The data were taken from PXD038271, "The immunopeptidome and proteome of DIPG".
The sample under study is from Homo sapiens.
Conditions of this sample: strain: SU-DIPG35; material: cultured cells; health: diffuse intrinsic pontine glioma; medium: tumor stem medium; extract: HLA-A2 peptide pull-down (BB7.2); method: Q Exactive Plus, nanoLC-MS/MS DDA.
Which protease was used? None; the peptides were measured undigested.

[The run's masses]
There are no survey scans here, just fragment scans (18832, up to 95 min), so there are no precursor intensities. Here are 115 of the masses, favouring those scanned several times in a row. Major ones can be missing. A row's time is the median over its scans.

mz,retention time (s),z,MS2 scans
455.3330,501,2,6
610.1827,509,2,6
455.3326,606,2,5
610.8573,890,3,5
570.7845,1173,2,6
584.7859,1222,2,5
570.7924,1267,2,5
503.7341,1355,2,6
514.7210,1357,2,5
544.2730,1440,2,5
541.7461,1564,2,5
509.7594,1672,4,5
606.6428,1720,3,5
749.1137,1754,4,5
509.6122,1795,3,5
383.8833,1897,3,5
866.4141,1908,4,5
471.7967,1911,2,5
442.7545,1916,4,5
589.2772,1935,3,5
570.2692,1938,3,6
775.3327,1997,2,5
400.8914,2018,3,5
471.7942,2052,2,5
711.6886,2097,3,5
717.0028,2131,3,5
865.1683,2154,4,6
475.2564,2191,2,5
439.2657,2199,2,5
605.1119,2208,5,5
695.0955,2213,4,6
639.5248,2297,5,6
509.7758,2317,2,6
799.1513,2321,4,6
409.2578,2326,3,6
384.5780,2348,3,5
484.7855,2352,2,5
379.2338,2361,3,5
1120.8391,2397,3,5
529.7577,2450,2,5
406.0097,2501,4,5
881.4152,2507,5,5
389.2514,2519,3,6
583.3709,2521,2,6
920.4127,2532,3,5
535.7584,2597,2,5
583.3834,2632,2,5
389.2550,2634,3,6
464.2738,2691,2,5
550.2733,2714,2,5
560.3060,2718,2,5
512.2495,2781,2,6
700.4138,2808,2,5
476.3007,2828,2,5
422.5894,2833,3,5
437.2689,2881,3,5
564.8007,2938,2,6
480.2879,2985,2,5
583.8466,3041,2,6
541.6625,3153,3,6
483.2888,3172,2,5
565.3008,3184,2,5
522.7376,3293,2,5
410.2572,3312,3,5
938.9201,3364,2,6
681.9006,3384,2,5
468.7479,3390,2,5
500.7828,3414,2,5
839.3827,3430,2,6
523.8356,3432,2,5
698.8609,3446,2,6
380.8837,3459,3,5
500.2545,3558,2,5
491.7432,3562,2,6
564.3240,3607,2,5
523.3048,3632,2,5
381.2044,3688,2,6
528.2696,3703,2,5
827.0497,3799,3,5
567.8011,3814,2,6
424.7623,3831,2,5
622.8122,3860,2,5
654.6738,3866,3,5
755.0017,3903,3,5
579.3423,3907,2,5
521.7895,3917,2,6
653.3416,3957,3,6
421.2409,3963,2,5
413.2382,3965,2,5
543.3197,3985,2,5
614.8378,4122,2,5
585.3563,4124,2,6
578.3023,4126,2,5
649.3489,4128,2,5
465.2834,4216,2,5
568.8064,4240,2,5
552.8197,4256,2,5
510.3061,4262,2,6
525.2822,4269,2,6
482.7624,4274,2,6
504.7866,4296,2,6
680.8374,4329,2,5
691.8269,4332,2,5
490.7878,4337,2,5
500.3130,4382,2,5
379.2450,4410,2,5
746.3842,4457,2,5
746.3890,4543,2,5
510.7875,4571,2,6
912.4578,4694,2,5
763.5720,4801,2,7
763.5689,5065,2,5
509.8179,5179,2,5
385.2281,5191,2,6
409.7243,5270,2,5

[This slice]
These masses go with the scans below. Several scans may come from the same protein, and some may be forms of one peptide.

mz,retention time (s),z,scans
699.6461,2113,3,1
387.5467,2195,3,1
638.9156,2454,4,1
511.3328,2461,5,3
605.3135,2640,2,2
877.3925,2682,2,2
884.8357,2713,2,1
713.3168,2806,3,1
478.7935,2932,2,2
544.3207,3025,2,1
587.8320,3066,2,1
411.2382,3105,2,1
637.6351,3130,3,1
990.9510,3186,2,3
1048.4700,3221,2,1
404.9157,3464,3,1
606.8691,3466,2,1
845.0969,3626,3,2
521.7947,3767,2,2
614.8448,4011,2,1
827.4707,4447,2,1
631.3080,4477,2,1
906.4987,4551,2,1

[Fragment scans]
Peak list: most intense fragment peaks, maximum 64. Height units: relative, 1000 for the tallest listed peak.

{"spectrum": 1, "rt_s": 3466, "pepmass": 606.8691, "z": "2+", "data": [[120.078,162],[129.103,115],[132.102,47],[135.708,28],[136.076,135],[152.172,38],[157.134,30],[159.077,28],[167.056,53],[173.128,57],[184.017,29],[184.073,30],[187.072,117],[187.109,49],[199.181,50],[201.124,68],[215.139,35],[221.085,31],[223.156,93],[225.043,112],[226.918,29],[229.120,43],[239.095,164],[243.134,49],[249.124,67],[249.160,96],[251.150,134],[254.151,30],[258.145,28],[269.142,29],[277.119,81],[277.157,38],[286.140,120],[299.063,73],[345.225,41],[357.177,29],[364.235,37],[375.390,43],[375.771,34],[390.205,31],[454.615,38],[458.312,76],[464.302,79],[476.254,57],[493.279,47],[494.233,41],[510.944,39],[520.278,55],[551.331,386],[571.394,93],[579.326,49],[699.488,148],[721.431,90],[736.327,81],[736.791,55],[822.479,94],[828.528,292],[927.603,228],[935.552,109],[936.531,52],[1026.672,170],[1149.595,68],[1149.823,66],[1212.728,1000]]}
Peptide: GEVVEKLIRGL
Estimated confidence: 99%
Source protein: Unconventional myosin-X (MYO10, Q9HD67)
Interpreted peaks:
132.102 y1
345.225 y3
458.312 y4
571.394 y5
699.488 y6
828.528 y7
927.603 y8
464.302 y8 2+
1026.672 y9
187.072 b2
286.140 b3
159.077 a2
258.145 a3
1212.728 prec

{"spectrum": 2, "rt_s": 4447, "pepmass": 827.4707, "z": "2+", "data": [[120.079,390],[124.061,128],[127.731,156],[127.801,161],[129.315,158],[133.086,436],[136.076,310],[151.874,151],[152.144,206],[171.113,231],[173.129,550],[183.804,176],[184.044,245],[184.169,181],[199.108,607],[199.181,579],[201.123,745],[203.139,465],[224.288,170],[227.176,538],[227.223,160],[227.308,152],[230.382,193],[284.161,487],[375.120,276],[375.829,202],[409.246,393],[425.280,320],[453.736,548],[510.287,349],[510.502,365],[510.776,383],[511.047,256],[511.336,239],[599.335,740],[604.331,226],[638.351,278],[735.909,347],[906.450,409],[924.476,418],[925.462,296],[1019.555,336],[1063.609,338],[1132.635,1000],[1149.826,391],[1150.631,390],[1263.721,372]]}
Peptide: LLPTPITQQASLTSLA
Estimated confidence: 99%
Source protein: Protein PRRC1 (PRRC1, Q96M27)
Interpreted peaks:
203.139 y2
1019.555 y10
1132.635 y11
227.176 b2
425.280 b4
1063.609 b10
1150.631 b11
1263.721 b12
199.181 a2
409.246 internal-LPTP
638.351 internal-PTPITQ

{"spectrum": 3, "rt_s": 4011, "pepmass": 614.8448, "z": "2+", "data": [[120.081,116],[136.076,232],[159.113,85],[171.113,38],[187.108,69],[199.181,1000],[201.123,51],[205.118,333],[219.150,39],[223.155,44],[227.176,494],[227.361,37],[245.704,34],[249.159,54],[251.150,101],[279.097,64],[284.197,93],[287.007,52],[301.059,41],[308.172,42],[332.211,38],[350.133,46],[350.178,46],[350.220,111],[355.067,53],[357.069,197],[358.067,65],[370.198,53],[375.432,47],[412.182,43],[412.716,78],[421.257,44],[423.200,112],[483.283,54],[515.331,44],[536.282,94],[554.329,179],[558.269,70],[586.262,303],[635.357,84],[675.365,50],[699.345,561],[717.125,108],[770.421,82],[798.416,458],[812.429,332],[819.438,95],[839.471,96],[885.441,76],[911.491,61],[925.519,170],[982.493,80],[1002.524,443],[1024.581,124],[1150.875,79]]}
Peptide: LLYDAVHIVSV
Estimated confidence: 99%
Source protein: Glutamate receptor ionotropic, kainate 3 (GRIK3, Q13003)
Interpreted peaks:
205.118 y2
554.329 y5
1002.524 y9
227.176 b2
675.365 b6
812.429 b7
925.519 b8
1024.581 b9
187.108 y2-H2O
199.181 a2
171.113 internal-AV
223.155 internal-HI-CO
251.150 internal-HI
279.097 internal-YD
308.172 internal-AVH
350.133 internal-YDA
350.220 internal-VHI
421.257 internal-AVHI
423.200 internal-DAVH
136.076 imm. Y

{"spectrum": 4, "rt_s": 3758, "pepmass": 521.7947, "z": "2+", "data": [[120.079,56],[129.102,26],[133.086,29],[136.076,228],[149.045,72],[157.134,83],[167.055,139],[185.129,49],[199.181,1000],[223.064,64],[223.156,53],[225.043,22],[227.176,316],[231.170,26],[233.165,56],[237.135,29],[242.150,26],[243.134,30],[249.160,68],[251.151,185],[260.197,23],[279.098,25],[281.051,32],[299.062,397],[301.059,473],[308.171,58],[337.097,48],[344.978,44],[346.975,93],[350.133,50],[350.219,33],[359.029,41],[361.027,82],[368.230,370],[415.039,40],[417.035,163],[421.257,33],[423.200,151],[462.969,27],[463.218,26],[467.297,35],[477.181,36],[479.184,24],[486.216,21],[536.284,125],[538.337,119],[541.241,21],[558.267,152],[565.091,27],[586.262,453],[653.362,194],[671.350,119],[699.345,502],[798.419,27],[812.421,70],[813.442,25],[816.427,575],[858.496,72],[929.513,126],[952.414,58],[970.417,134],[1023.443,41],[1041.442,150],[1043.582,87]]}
Compared with scan 3, the neutral mass is about 186.10 Da lighter. Shared peaks include that scan's b2 and b7. Moved by the same mass: that scan's y5 to 368.230 (y3 here), y9 to 816.427 (y7 here).
Peptide: LLYDAVHIV
Estimated confidence: 99%
Source protein: Glutamate receptor ionotropic, kainate 3 (GRIK3, Q13003)
Interpreted peaks:
231.170 y2
368.230 y3
467.297 y4
538.337 y5
653.362 y6
816.427 y7
929.513 y8
227.176 b2
812.421 b7
350.219 y3-H2O
798.419 y7-H2O
199.181 a2
308.171 internal-AVH
350.133 internal-YDA
421.257 internal-AVHI
423.200 internal-DAVH
463.218 internal-LYDA
136.076 imm. Y

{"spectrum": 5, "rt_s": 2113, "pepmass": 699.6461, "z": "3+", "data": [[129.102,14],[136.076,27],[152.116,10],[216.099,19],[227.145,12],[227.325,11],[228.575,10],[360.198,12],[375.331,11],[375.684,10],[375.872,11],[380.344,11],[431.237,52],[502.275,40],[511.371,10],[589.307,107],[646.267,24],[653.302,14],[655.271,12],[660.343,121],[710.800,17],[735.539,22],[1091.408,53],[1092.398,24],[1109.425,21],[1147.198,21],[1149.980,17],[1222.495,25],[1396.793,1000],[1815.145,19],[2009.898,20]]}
Peptide: EGYGYGHESELSQASAAARN
Estimated confidence: 90%
Source protein: RNA-binding protein 4 (RBM4, Q9BWF3)
Interpreted peaks:
360.198 y3
431.237 y4
502.275 y5
589.307 y6
660.343 y7
1109.425 b10
1222.495 b11
655.271 b12 2+
1091.408 b10-H2O
646.267 b12-H2O 2+
136.076 imm. Y

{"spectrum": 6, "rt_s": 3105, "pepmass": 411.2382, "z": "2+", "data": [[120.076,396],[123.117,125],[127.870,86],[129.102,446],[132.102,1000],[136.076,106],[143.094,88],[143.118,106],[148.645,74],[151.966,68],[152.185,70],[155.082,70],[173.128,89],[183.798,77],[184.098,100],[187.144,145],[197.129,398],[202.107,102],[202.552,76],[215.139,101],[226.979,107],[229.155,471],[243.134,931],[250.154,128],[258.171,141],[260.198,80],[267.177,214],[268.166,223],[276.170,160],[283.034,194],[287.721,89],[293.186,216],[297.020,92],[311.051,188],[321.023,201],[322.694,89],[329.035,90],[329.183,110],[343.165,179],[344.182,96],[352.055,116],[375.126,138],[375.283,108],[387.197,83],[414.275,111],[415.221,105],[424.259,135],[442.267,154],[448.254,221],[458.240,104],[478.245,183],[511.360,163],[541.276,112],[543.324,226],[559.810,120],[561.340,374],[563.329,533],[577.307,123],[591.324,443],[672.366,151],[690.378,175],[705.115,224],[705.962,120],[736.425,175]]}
Peptide: no confident match

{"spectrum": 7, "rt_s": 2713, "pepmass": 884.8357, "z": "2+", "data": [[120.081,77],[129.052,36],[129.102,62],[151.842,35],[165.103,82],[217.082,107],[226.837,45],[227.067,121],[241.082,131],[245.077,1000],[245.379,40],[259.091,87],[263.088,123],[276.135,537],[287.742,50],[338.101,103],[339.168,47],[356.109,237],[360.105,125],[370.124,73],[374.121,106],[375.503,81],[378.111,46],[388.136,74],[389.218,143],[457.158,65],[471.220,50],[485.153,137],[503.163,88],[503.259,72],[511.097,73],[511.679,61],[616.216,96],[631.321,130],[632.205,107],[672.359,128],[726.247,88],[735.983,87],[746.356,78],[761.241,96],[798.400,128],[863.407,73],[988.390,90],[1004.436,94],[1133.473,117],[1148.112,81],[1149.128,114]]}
Peptide: FQINQDEEEEEDED
Estimated confidence: 99%
Source protein: Large ribosomal subunit protein eL22 (RPL22, P35268)
Interpreted peaks:
263.088 y2
378.111 y3
276.135 b2
389.218 b3
503.259 b4
631.321 b5
746.356 b6
1004.436 b8
1133.473 b9
245.077 y2-H2O
360.105 y3-H2O
241.082 internal-EE-H2O
259.091 internal-EE
356.109 internal-DEE-H2O
370.124 internal-EEE-H2O
374.121 internal-DEE
388.136 internal-EEE
471.220 internal-INQD
503.163 internal-DEEE
120.081 imm. F

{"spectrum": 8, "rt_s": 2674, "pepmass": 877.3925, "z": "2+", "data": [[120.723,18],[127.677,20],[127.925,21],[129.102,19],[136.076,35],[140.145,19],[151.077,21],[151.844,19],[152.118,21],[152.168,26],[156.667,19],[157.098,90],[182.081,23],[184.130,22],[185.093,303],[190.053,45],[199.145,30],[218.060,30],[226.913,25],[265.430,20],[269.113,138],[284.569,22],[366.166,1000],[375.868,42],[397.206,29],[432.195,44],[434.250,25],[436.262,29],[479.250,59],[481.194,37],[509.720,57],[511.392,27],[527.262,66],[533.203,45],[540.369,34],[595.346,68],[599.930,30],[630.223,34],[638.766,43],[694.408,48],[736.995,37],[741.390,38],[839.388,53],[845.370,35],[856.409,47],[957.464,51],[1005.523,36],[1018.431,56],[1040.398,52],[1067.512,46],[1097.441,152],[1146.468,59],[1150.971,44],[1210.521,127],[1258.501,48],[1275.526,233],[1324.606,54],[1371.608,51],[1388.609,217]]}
Peptide: [Acetyl]-M[Oxidation]NQTDKNQQEIPSY
Estimated confidence: 99%
Source protein: Transmembrane protein 263 (TMEM263, Q8WUH6)
Interpreted peaks:
182.081 y1
269.113 y2
366.166 y3
479.250 y4
190.053 b1
533.203 b4
1018.431 b8
509.720 b8 2+
1275.526 b10
1388.609 b11
630.223 b5-H2O
1258.501 b10-NH3
1324.606 b11-CH4SO
157.098 internal-PS-CO
185.093 internal-PS
136.076 imm. Y

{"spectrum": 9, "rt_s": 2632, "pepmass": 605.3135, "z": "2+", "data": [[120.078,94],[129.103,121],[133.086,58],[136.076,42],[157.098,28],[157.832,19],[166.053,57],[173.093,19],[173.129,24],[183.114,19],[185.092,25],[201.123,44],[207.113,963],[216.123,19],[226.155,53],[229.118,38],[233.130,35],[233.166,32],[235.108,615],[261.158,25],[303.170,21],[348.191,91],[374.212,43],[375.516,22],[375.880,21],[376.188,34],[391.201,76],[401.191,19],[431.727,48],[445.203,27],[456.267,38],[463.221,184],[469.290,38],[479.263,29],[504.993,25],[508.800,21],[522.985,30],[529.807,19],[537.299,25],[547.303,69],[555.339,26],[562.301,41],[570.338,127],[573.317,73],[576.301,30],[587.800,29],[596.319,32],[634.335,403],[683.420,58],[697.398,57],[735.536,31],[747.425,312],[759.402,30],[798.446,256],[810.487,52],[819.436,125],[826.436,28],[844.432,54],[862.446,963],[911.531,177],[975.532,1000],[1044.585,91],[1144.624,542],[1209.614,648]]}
Peptide: SFLDISRPKM[Oxidation]
Estimated confidence: 99%
Source protein: DNA damage-binding protein 1 (DDB1, Q16531)
Interpreted peaks:
166.053 y1
391.201 y3
547.303 y4
634.335 y5
747.425 y6
374.212 y6 2+
862.446 y7
431.727 y7 2+
975.532 y8
235.108 b2
348.191 b3
463.221 b4
576.301 b5
819.436 b7
1044.585 b9
570.338 y5-CH4SO
683.420 y6-CH4SO
798.446 y7-CH4SO
844.432 y7-H2O
911.531 y8-CH4SO
479.263 y8-H2O 2+
207.113 a2
573.317 prec-CH4SO 2+
596.319 prec-H2O 2+
173.129 internal-IS-CO
183.114 internal-IS-H2O
201.123 internal-IS
226.155 internal-PK
229.118 internal-LD
233.166 internal-FL-CO
261.158 internal-FL
376.188 internal-FLD
469.290 internal-SRPK

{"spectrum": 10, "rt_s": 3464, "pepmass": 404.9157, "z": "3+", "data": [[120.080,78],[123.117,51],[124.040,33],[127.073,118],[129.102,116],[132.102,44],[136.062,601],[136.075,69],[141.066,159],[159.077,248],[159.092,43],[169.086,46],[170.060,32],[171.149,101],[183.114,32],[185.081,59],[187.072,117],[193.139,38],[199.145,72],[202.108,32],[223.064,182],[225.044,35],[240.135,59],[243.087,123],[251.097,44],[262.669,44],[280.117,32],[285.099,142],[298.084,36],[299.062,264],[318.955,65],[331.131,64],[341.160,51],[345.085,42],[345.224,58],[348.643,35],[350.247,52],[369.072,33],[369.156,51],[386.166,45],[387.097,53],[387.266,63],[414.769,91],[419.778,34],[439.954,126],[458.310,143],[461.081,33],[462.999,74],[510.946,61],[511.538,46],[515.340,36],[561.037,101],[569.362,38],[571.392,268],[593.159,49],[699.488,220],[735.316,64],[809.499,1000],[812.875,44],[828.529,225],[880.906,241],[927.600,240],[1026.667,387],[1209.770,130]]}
The same neutral mass as scan 1, in a different charge state and at about the same time. The peaks in common include that scan's y1, y3, y4, y5, y6, y7, y8 and y9.
Peptide: GEVVEKLIRGL
Estimated confidence: 99%
Source protein: Unconventional myosin-X (MYO10, Q9HD67)
Interpreted peaks:
132.102 y1
345.224 y3
458.310 y4
571.392 y5
699.488 y6
350.247 y6 2+
828.529 y7
414.769 y7 2+
927.600 y8
1026.667 y9
187.072 b2
159.077 a2

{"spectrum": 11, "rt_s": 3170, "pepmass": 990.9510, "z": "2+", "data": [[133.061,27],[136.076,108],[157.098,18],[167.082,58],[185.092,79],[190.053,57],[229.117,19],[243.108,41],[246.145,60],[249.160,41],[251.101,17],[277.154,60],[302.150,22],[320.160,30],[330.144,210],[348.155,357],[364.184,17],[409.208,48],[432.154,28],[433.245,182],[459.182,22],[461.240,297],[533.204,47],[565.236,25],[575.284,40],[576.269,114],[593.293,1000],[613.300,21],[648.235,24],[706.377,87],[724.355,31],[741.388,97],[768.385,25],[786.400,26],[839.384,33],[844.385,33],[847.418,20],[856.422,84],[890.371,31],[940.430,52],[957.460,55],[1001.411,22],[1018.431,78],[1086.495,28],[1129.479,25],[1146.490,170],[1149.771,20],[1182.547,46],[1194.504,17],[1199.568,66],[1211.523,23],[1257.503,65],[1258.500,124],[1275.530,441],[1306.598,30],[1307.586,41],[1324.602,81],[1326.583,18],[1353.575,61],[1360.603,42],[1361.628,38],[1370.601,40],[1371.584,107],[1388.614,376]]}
Compared with scan 8, this peptide measures about 227.12 Da heavier. Shared peaks include that scan's b1, b4, b8, b10 and b11. Shifted by that mass: that scan's y1 to 409.208 (y3 here), y3 to 593.293 (y5 here), y4 to 706.377 (y6 here).
Peptide: [Acetyl]-M[Oxidation]NQTDKNQQEIPSYLN
Estimated confidence: 99%
Source protein: Transmembrane protein 263 (TMEM263, Q8WUH6)
Interpreted peaks:
133.061 y1
246.145 y2
409.208 y3
593.293 y5
706.377 y6
190.053 b1
432.154 b3
533.204 b4
648.235 b5
890.371 b7
1018.431 b8
1146.490 b9
1275.530 b10
1388.614 b11
229.117 y2-NH3
575.284 y5-H2O
576.269 y5-NH3
1001.411 b8-NH3
565.236 b9-NH3 2+
1211.523 b10-CH4SO
1257.503 b10-H2O
1258.500 b10-NH3
1370.601 b11-H2O
1371.584 b11-NH3
157.098 internal-PS-CO
167.082 internal-PS-H2O
185.092 internal-PS
243.108 internal-NQ
249.160 internal-YL-CO
251.101 internal-SY
277.154 internal-YL
330.144 internal-PSY-H2O
348.155 internal-PSY
459.182 internal-NQTD
461.240 internal-IPSY
136.076 imm. Y

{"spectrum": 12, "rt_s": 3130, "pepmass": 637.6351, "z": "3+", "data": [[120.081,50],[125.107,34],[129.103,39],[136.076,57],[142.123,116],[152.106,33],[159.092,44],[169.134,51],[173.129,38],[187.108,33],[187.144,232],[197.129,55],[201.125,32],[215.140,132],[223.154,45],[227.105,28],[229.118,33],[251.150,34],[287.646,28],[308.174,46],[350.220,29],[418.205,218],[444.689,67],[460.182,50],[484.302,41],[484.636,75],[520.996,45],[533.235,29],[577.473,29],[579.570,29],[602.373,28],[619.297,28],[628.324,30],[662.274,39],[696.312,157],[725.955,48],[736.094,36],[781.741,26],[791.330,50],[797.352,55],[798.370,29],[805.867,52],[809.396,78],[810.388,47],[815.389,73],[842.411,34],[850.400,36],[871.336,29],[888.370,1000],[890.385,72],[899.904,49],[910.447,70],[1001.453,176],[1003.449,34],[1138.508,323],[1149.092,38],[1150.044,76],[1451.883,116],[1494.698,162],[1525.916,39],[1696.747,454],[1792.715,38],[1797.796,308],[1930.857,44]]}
Peptide: LTSDWAVHIPEEDQRD
Estimated confidence: 99%
Source protein: Uncharacterized protein CXorf38 (CXorf38, Q8TB03)
Interpreted peaks:
418.205 y3
533.235 y4
662.274 y5
791.330 y6
888.370 y7
444.689 y7 2+
1001.453 y8
1138.508 y9
619.297 y10 2+
1494.698 y12
1696.747 y14
1797.796 y15
215.140 b2
910.447 b8
871.336 y7-NH3
890.385 y15-H2O 2+
197.129 b2-H2O
187.144 a2
223.154 internal-HI-CO
251.150 internal-HI
308.174 internal-AVH
350.220 internal-VHI
460.182 internal-SDWA
159.092 imm. W

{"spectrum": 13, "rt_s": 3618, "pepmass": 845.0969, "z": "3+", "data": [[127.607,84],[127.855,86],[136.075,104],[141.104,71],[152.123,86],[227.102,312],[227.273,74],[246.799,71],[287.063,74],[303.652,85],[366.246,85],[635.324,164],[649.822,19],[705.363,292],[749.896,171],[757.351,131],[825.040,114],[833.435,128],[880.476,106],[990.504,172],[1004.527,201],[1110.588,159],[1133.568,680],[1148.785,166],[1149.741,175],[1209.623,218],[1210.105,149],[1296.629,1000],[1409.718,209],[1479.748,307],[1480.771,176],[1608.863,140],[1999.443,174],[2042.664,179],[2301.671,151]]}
Peptide: [Acetyl]-ADLHRQLQEYLAQGKAGGPAAAEP
Estimated confidence: 90%
Source protein: Vesicle transport protein SFT2C (SFT2D3, Q587I9)
Interpreted peaks:
635.324 b5
1004.527 b8
1133.568 b9
1296.629 b10
1409.718 b11
705.363 b11 2+
1480.771 b12
833.435 b14 2+
1209.623 b23 2+
227.102 y2-H2O
136.075 imm. Y

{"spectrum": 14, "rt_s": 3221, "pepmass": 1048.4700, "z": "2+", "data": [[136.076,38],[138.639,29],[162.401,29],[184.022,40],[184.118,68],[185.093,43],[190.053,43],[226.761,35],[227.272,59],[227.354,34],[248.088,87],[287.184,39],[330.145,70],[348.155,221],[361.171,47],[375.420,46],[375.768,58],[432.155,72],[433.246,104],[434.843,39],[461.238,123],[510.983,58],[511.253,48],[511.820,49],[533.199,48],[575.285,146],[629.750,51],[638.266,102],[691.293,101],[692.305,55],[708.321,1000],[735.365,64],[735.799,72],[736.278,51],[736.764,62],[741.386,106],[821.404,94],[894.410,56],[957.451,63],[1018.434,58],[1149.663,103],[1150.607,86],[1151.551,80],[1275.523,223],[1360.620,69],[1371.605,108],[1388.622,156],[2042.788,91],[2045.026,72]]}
Compared with scan 11, the neutral mass is about 115.04 Da heavier. Shared peaks include that scan's b1, b3, b4, b8, b10 and b11. Shifted by that mass: that scan's y5 to 708.321 (y6 here), y6 to 821.404 (y7 here).
Peptide: [Acetyl]-M[Oxidation]NQTDKNQQEIPSYLND
Estimated confidence: 99%
Source protein: Transmembrane protein 263 (TMEM263, Q8WUH6)
Interpreted peaks:
248.088 y2
361.171 y3
708.321 y6
821.404 y7
190.053 b1
432.155 b3
533.199 b4
1018.434 b8
1275.523 b10
638.266 b10 2+
1388.622 b11
691.293 y6-NH3
629.750 b10-NH3 2+
1360.620 a11
185.093 internal-PS
330.145 internal-PSY-H2O
348.155 internal-PSY
461.238 internal-IPSY
575.285 internal-PSYLN
136.076 imm. Y

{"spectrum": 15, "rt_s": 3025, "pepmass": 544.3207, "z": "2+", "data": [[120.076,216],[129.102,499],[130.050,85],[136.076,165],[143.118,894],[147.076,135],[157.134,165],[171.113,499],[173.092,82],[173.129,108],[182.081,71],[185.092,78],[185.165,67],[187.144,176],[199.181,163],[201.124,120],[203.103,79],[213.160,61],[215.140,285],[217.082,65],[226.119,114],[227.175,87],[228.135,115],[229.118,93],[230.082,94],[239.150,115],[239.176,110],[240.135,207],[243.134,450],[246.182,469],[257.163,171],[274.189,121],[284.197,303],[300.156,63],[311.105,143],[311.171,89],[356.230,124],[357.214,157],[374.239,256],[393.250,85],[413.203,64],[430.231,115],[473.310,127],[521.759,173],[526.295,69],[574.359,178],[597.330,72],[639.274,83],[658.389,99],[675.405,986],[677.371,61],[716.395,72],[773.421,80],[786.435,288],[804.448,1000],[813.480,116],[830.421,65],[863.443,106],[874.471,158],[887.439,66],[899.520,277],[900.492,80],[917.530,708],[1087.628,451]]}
Peptide: GLLETTVQKV
Estimated confidence: 99%
Source protein: U4/U6.U5 tri-snRNP-associated protein 1 (SART1, O43290)
Interpreted peaks:
246.182 y2
374.239 y3
473.310 y4
574.359 y5
675.405 y6
804.448 y7
917.530 y8
171.113 b2
284.197 b3
356.230 y3-H2O
357.214 y3-NH3
786.435 y7-H2O
899.520 y8-H2O
597.330 b6-H2O
143.118 a2
173.129 internal-TV-CO
185.092 internal-TT-H2O
199.181 internal-LL-CO
201.124 internal-TV
203.103 internal-TT
215.140 internal-LE-CO
227.175 internal-LL
228.135 internal-VQ
243.134 internal-LE
257.163 internal-QK
430.231 internal-TTVQ

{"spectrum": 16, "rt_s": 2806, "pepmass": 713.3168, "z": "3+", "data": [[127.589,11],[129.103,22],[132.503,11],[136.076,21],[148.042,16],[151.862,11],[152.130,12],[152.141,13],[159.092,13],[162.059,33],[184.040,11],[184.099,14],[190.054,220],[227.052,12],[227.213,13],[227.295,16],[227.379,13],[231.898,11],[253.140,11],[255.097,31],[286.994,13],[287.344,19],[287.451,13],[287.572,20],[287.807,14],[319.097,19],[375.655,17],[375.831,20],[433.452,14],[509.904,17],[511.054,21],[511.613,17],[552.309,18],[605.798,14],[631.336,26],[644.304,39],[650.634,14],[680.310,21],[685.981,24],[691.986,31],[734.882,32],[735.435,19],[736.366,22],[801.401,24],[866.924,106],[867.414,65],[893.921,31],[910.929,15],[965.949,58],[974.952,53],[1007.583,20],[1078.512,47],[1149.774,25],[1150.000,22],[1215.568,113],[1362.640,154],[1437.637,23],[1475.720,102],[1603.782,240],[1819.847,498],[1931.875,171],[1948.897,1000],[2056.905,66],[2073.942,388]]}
Peptide: [Acetyl]-M[Oxidation]ESEQLFHRGYYRNSY
Estimated confidence: 99%
Source protein: H(+)/Cl(-) exchange transporter 3 (CLCN3, P51790)
Interpreted peaks:
1078.512 y8
1215.568 y9
1362.640 y10
1475.720 y11
1603.782 y12
1819.847 y14
1948.897 y15
974.952 y15 2+
190.054 b1
319.097 b2
1931.875 y15-NH3
965.949 y15-H2O 2+
255.097 b2-CH4SO
162.059 a1
691.986 prec-CH4SO 3+
136.076 imm. Y

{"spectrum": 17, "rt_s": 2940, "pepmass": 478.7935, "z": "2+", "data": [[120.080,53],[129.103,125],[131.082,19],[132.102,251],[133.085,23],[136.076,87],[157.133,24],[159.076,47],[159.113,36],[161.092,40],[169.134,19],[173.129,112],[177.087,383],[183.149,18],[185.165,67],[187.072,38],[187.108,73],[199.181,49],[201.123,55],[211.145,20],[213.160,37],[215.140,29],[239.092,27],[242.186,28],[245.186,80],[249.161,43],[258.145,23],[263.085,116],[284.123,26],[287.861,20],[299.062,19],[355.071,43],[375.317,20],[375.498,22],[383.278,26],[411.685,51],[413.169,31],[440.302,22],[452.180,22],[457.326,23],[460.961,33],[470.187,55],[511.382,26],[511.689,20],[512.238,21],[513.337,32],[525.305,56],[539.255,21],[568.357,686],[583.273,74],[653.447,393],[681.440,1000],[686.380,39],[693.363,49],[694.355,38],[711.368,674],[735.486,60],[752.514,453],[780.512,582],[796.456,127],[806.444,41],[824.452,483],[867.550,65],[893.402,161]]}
Peptide: unknown

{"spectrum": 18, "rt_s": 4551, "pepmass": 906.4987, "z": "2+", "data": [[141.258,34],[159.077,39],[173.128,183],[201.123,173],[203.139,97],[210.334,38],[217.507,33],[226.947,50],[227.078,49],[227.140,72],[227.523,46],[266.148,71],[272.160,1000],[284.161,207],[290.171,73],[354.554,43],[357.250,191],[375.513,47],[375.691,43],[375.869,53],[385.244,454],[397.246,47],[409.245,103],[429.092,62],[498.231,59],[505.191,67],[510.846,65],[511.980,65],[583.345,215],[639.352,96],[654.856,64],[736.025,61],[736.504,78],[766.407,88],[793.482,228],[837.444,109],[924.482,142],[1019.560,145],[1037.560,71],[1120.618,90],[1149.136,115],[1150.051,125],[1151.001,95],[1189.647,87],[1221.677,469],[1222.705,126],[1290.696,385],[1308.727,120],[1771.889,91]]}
Relative to scan 2, this peptide measures about 158.06 Da heavier. Shared peaks include that scan's y2. Shifted by that mass: that scan's b4 to 583.345 (b6 here), b10 to 1221.677 (b12 here).
Peptide: TGLLPTPITQQASLTSLA
Estimated confidence: 99%
Source protein: Protein PRRC1 (PRRC1, Q96M27)
Interpreted peaks:
203.139 y2
290.171 y3
159.077 b2
272.160 b3
385.244 b4
583.345 b6
793.482 b8
1221.677 b12
1308.727 b13
1290.696 b13-H2O
357.250 a4
173.128 internal-SL-CO
201.123 internal-SL
409.245 internal-LPTP

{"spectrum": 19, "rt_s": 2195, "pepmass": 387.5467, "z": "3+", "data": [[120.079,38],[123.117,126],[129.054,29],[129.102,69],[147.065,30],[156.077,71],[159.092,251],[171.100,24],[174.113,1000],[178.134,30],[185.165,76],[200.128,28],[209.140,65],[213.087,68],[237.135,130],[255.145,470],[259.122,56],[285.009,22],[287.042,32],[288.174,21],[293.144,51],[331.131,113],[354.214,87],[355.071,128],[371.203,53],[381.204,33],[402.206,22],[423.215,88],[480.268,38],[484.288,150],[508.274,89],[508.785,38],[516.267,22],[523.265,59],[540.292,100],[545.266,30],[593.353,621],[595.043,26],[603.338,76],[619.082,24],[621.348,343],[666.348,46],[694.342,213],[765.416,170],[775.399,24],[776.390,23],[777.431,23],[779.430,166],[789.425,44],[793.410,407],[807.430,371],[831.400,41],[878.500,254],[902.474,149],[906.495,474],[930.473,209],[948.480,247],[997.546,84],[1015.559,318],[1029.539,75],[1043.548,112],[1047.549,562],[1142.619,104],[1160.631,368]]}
Peptide: IVRDHWVHV
Estimated confidence: 99%
Source protein: NADH dehydrogenase [ubiquinone] 1 beta subcomplex subunit 1 (NDUFB1, O75438)
Interpreted peaks:
255.145 y2
354.214 y3
540.292 y4
948.480 y7
1047.549 y8
484.288 b4
621.348 b5
807.430 b6
906.495 b7
1043.548 b8
237.135 y2-H2O
930.473 y7-H2O
1029.539 y8-H2O
603.338 b5-H2O
185.165 a2
593.353 a5
779.430 a6
878.500 a7
1015.559 a8
1160.631 prec
371.203 internal-VRD
423.215 internal-HWV
159.092 imm. W

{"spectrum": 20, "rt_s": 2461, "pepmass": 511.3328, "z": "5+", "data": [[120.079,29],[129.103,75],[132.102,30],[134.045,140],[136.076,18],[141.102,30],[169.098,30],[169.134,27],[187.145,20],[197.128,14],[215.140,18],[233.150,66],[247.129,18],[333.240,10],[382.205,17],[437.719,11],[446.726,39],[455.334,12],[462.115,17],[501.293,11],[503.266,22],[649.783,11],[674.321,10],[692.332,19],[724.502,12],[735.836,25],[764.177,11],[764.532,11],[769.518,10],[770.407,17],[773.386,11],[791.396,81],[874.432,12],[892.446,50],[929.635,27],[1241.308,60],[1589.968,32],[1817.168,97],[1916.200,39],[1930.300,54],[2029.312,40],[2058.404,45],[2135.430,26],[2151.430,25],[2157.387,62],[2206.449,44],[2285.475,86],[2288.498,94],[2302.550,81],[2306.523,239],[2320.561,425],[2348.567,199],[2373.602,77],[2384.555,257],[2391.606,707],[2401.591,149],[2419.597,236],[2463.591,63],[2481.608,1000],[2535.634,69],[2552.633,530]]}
Peptide: APVKKLVVKGGKKKKQVLKFTLD
Estimated confidence: 99%
Source protein: Large ribosomal subunit protein eL22 (RPL22, P35268)
Interpreted peaks:
134.045 y1
247.129 y2
1589.968 y14
1817.168 y16
1916.200 y17
2029.312 y18
2157.387 y19
2285.475 y20
2384.555 y21
2481.608 y22
1241.308 y22 2+
169.098 b2
1930.300 b18
2058.404 b19
735.836 b20 3+
2306.523 b21
769.518 b21 3+
2419.597 b22
2463.591 y22-H2O
2288.498 b21-H2O
2401.591 b22-H2O
141.102 a2
2391.606 a22
2552.633 prec
169.134 internal-PV-CO
187.145 internal-TL-CO
197.128 internal-PV
215.140 internal-TL
120.079 imm. F

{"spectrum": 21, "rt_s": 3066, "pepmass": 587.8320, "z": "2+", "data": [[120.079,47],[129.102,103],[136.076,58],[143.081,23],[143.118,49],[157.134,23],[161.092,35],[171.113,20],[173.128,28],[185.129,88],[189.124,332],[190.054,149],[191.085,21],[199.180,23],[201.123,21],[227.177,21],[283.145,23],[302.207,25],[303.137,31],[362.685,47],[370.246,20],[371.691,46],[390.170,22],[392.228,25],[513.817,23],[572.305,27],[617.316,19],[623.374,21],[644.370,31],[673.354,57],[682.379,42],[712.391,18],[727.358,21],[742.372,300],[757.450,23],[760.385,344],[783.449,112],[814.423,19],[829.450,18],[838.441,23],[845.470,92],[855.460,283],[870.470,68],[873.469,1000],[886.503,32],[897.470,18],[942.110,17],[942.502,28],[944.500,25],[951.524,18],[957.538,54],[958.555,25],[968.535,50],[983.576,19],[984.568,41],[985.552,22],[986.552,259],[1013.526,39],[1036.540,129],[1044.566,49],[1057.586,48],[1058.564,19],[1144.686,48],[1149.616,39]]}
Peptide: KQLSDTSIIAV
Estimated confidence: 99%
Source protein: F-box/LRR-repeat protein 17 (FBXL17, Q9UF56)
Interpreted peaks:
189.124 y2
302.207 y3
370.246 b3
572.305 b5
673.354 b6
760.385 b7
873.469 b8
986.552 b9
1057.586 b10
171.113 y2-H2O
742.372 b7-H2O
371.691 b7-H2O 2+
855.460 b8-H2O
968.535 b9-H2O
845.470 a8
958.555 a9
157.134 internal-IA-CO
173.128 internal-LS-CO
185.129 internal-IA
199.180 internal-II-CO
201.123 internal-LS
227.177 internal-II

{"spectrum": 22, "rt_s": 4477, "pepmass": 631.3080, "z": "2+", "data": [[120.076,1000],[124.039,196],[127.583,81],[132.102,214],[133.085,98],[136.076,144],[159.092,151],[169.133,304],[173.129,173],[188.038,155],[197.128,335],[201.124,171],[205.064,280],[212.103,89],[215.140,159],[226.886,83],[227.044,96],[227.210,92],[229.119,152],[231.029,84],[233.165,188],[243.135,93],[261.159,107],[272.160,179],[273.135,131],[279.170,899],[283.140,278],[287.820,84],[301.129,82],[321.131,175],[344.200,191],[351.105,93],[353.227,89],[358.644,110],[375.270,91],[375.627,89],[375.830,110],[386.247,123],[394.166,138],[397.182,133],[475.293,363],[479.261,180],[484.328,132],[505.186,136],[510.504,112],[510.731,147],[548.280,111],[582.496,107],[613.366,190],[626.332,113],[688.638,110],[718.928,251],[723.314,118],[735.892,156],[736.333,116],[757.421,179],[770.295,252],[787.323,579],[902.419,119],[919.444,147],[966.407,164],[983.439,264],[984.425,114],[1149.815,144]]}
Peptide: GM[Oxidation]WNPNAPVFL
Estimated confidence: 99%
Source protein: Rab GTPase-activating protein 1-like (RABGAP1L, Q5R372)
Interpreted peaks:
132.102 y1
279.170 y2
475.293 y4
757.421 y7
205.064 b2
505.186 b4
787.323 b7
983.439 b9
261.159 y2-H2O
770.295 b7-NH3
919.444 b9-CH4SO
966.407 b9-NH3
283.140 internal-PNA
344.200 internal-PVF
397.182 internal-NPNA
479.261 internal-PNAPV
626.332 internal-PNAPVF
159.092 imm. W

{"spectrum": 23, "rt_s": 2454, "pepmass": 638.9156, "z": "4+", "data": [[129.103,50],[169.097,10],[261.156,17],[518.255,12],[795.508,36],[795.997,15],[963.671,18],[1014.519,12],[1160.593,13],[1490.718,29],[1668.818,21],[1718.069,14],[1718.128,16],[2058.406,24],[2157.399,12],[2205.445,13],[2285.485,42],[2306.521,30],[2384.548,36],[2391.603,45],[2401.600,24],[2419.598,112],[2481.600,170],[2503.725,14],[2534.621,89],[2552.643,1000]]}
The same neutral mass as scan 20, at another charge and at about the same time. Recurring here: scan 20's b2, b19, b21, b22, y19, y20, y21 and y22.
Peptide: APVKKLVVKGGKKKKQVLKFTLD
Estimated confidence: 99%
Source protein: Large ribosomal subunit protein eL22 (RPL22, P35268)
Interpreted peaks:
1718.069 y15
2157.399 y19
2285.485 y20
2384.548 y21
2481.600 y22
169.097 b2
963.671 b9
2058.406 b19
2205.445 b20
2306.521 b21
2419.598 b22
2401.600 b22-H2O
2391.603 a22
2552.643 prec

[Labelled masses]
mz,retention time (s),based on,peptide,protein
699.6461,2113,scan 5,EGYGYGHESELSQASAAARN,RBM4
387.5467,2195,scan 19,IVRDHWVHV,NDUFB1
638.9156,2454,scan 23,APVKKLVVKGGKKKKQVLKFTLD,RPL22
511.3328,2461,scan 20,APVKKLVVKGGKKKKQVLKFTLD,RPL22
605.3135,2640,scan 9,SFLDISRPKM[Oxidation],DDB1
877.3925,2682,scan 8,[Acetyl]-M[Oxidation]NQTDKNQQEIPSY,TMEM263
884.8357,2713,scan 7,FQINQDEEEEEDED,RPL22
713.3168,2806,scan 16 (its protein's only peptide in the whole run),[Acetyl]-M[Oxidation]ESEQLFHRGYYRNSY,CLCN3 (rests on one peptide)
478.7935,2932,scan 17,unlabelled,-
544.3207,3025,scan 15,GLLETTVQKV,SART1
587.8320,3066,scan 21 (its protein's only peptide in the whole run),KQLSDTSIIAV,FBXL17 (rests on one peptide)
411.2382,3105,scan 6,unlabelled,-
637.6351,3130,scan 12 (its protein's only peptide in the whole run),LTSDWAVHIPEEDQRD,CXorf38 (rests on one peptide)
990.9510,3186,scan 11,[Acetyl]-M[Oxidation]NQTDKNQQEIPSYLN,TMEM263
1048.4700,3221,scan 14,[Acetyl]-M[Oxidation]NQTDKNQQEIPSYLND,TMEM263
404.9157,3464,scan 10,GEVVEKLIRGL,MYO10
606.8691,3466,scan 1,GEVVEKLIRGL,MYO10
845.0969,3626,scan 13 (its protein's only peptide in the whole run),[Acetyl]-ADLHRQLQEYLAQGKAGGPAAAEP,SFT2D3 (rests on one peptide)
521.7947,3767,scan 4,LLYDAVHIV,GRIK3
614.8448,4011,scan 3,LLYDAVHIVSV,GRIK3
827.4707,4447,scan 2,LLPTPITQQASLTSLA,PRRC1
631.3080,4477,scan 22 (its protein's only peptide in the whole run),GM[Oxidation]WNPNAPVFL,RABGAP1L (rests on one peptide)
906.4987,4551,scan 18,TGLLPTPITQQASLTSLA,PRRC1

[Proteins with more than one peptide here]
- Scans 2 and 18: 2 peptides of Protein PRRC1 (PRRC1, Q96M27). These scans cover residues 164-181 of its 445 residues.
- Scans 3 and 4: 2 peptides of Glutamate receptor ionotropic, kainate 3 (GRIK3, Q13003). These scans cover residues 325-335 of its 919 residues.
- Scans 7, 20 and 23: 2 peptides of Large ribosomal subunit protein eL22 (RPL22, P35268). These scans cover residues 2-24 and 115-128 of its 128 residues.
- Scans 8, 11 and 14: 3 peptides of Transmembrane protein 263 (TMEM263, Q8WUH6). These scans cover residues 1-17 of its 116 residues.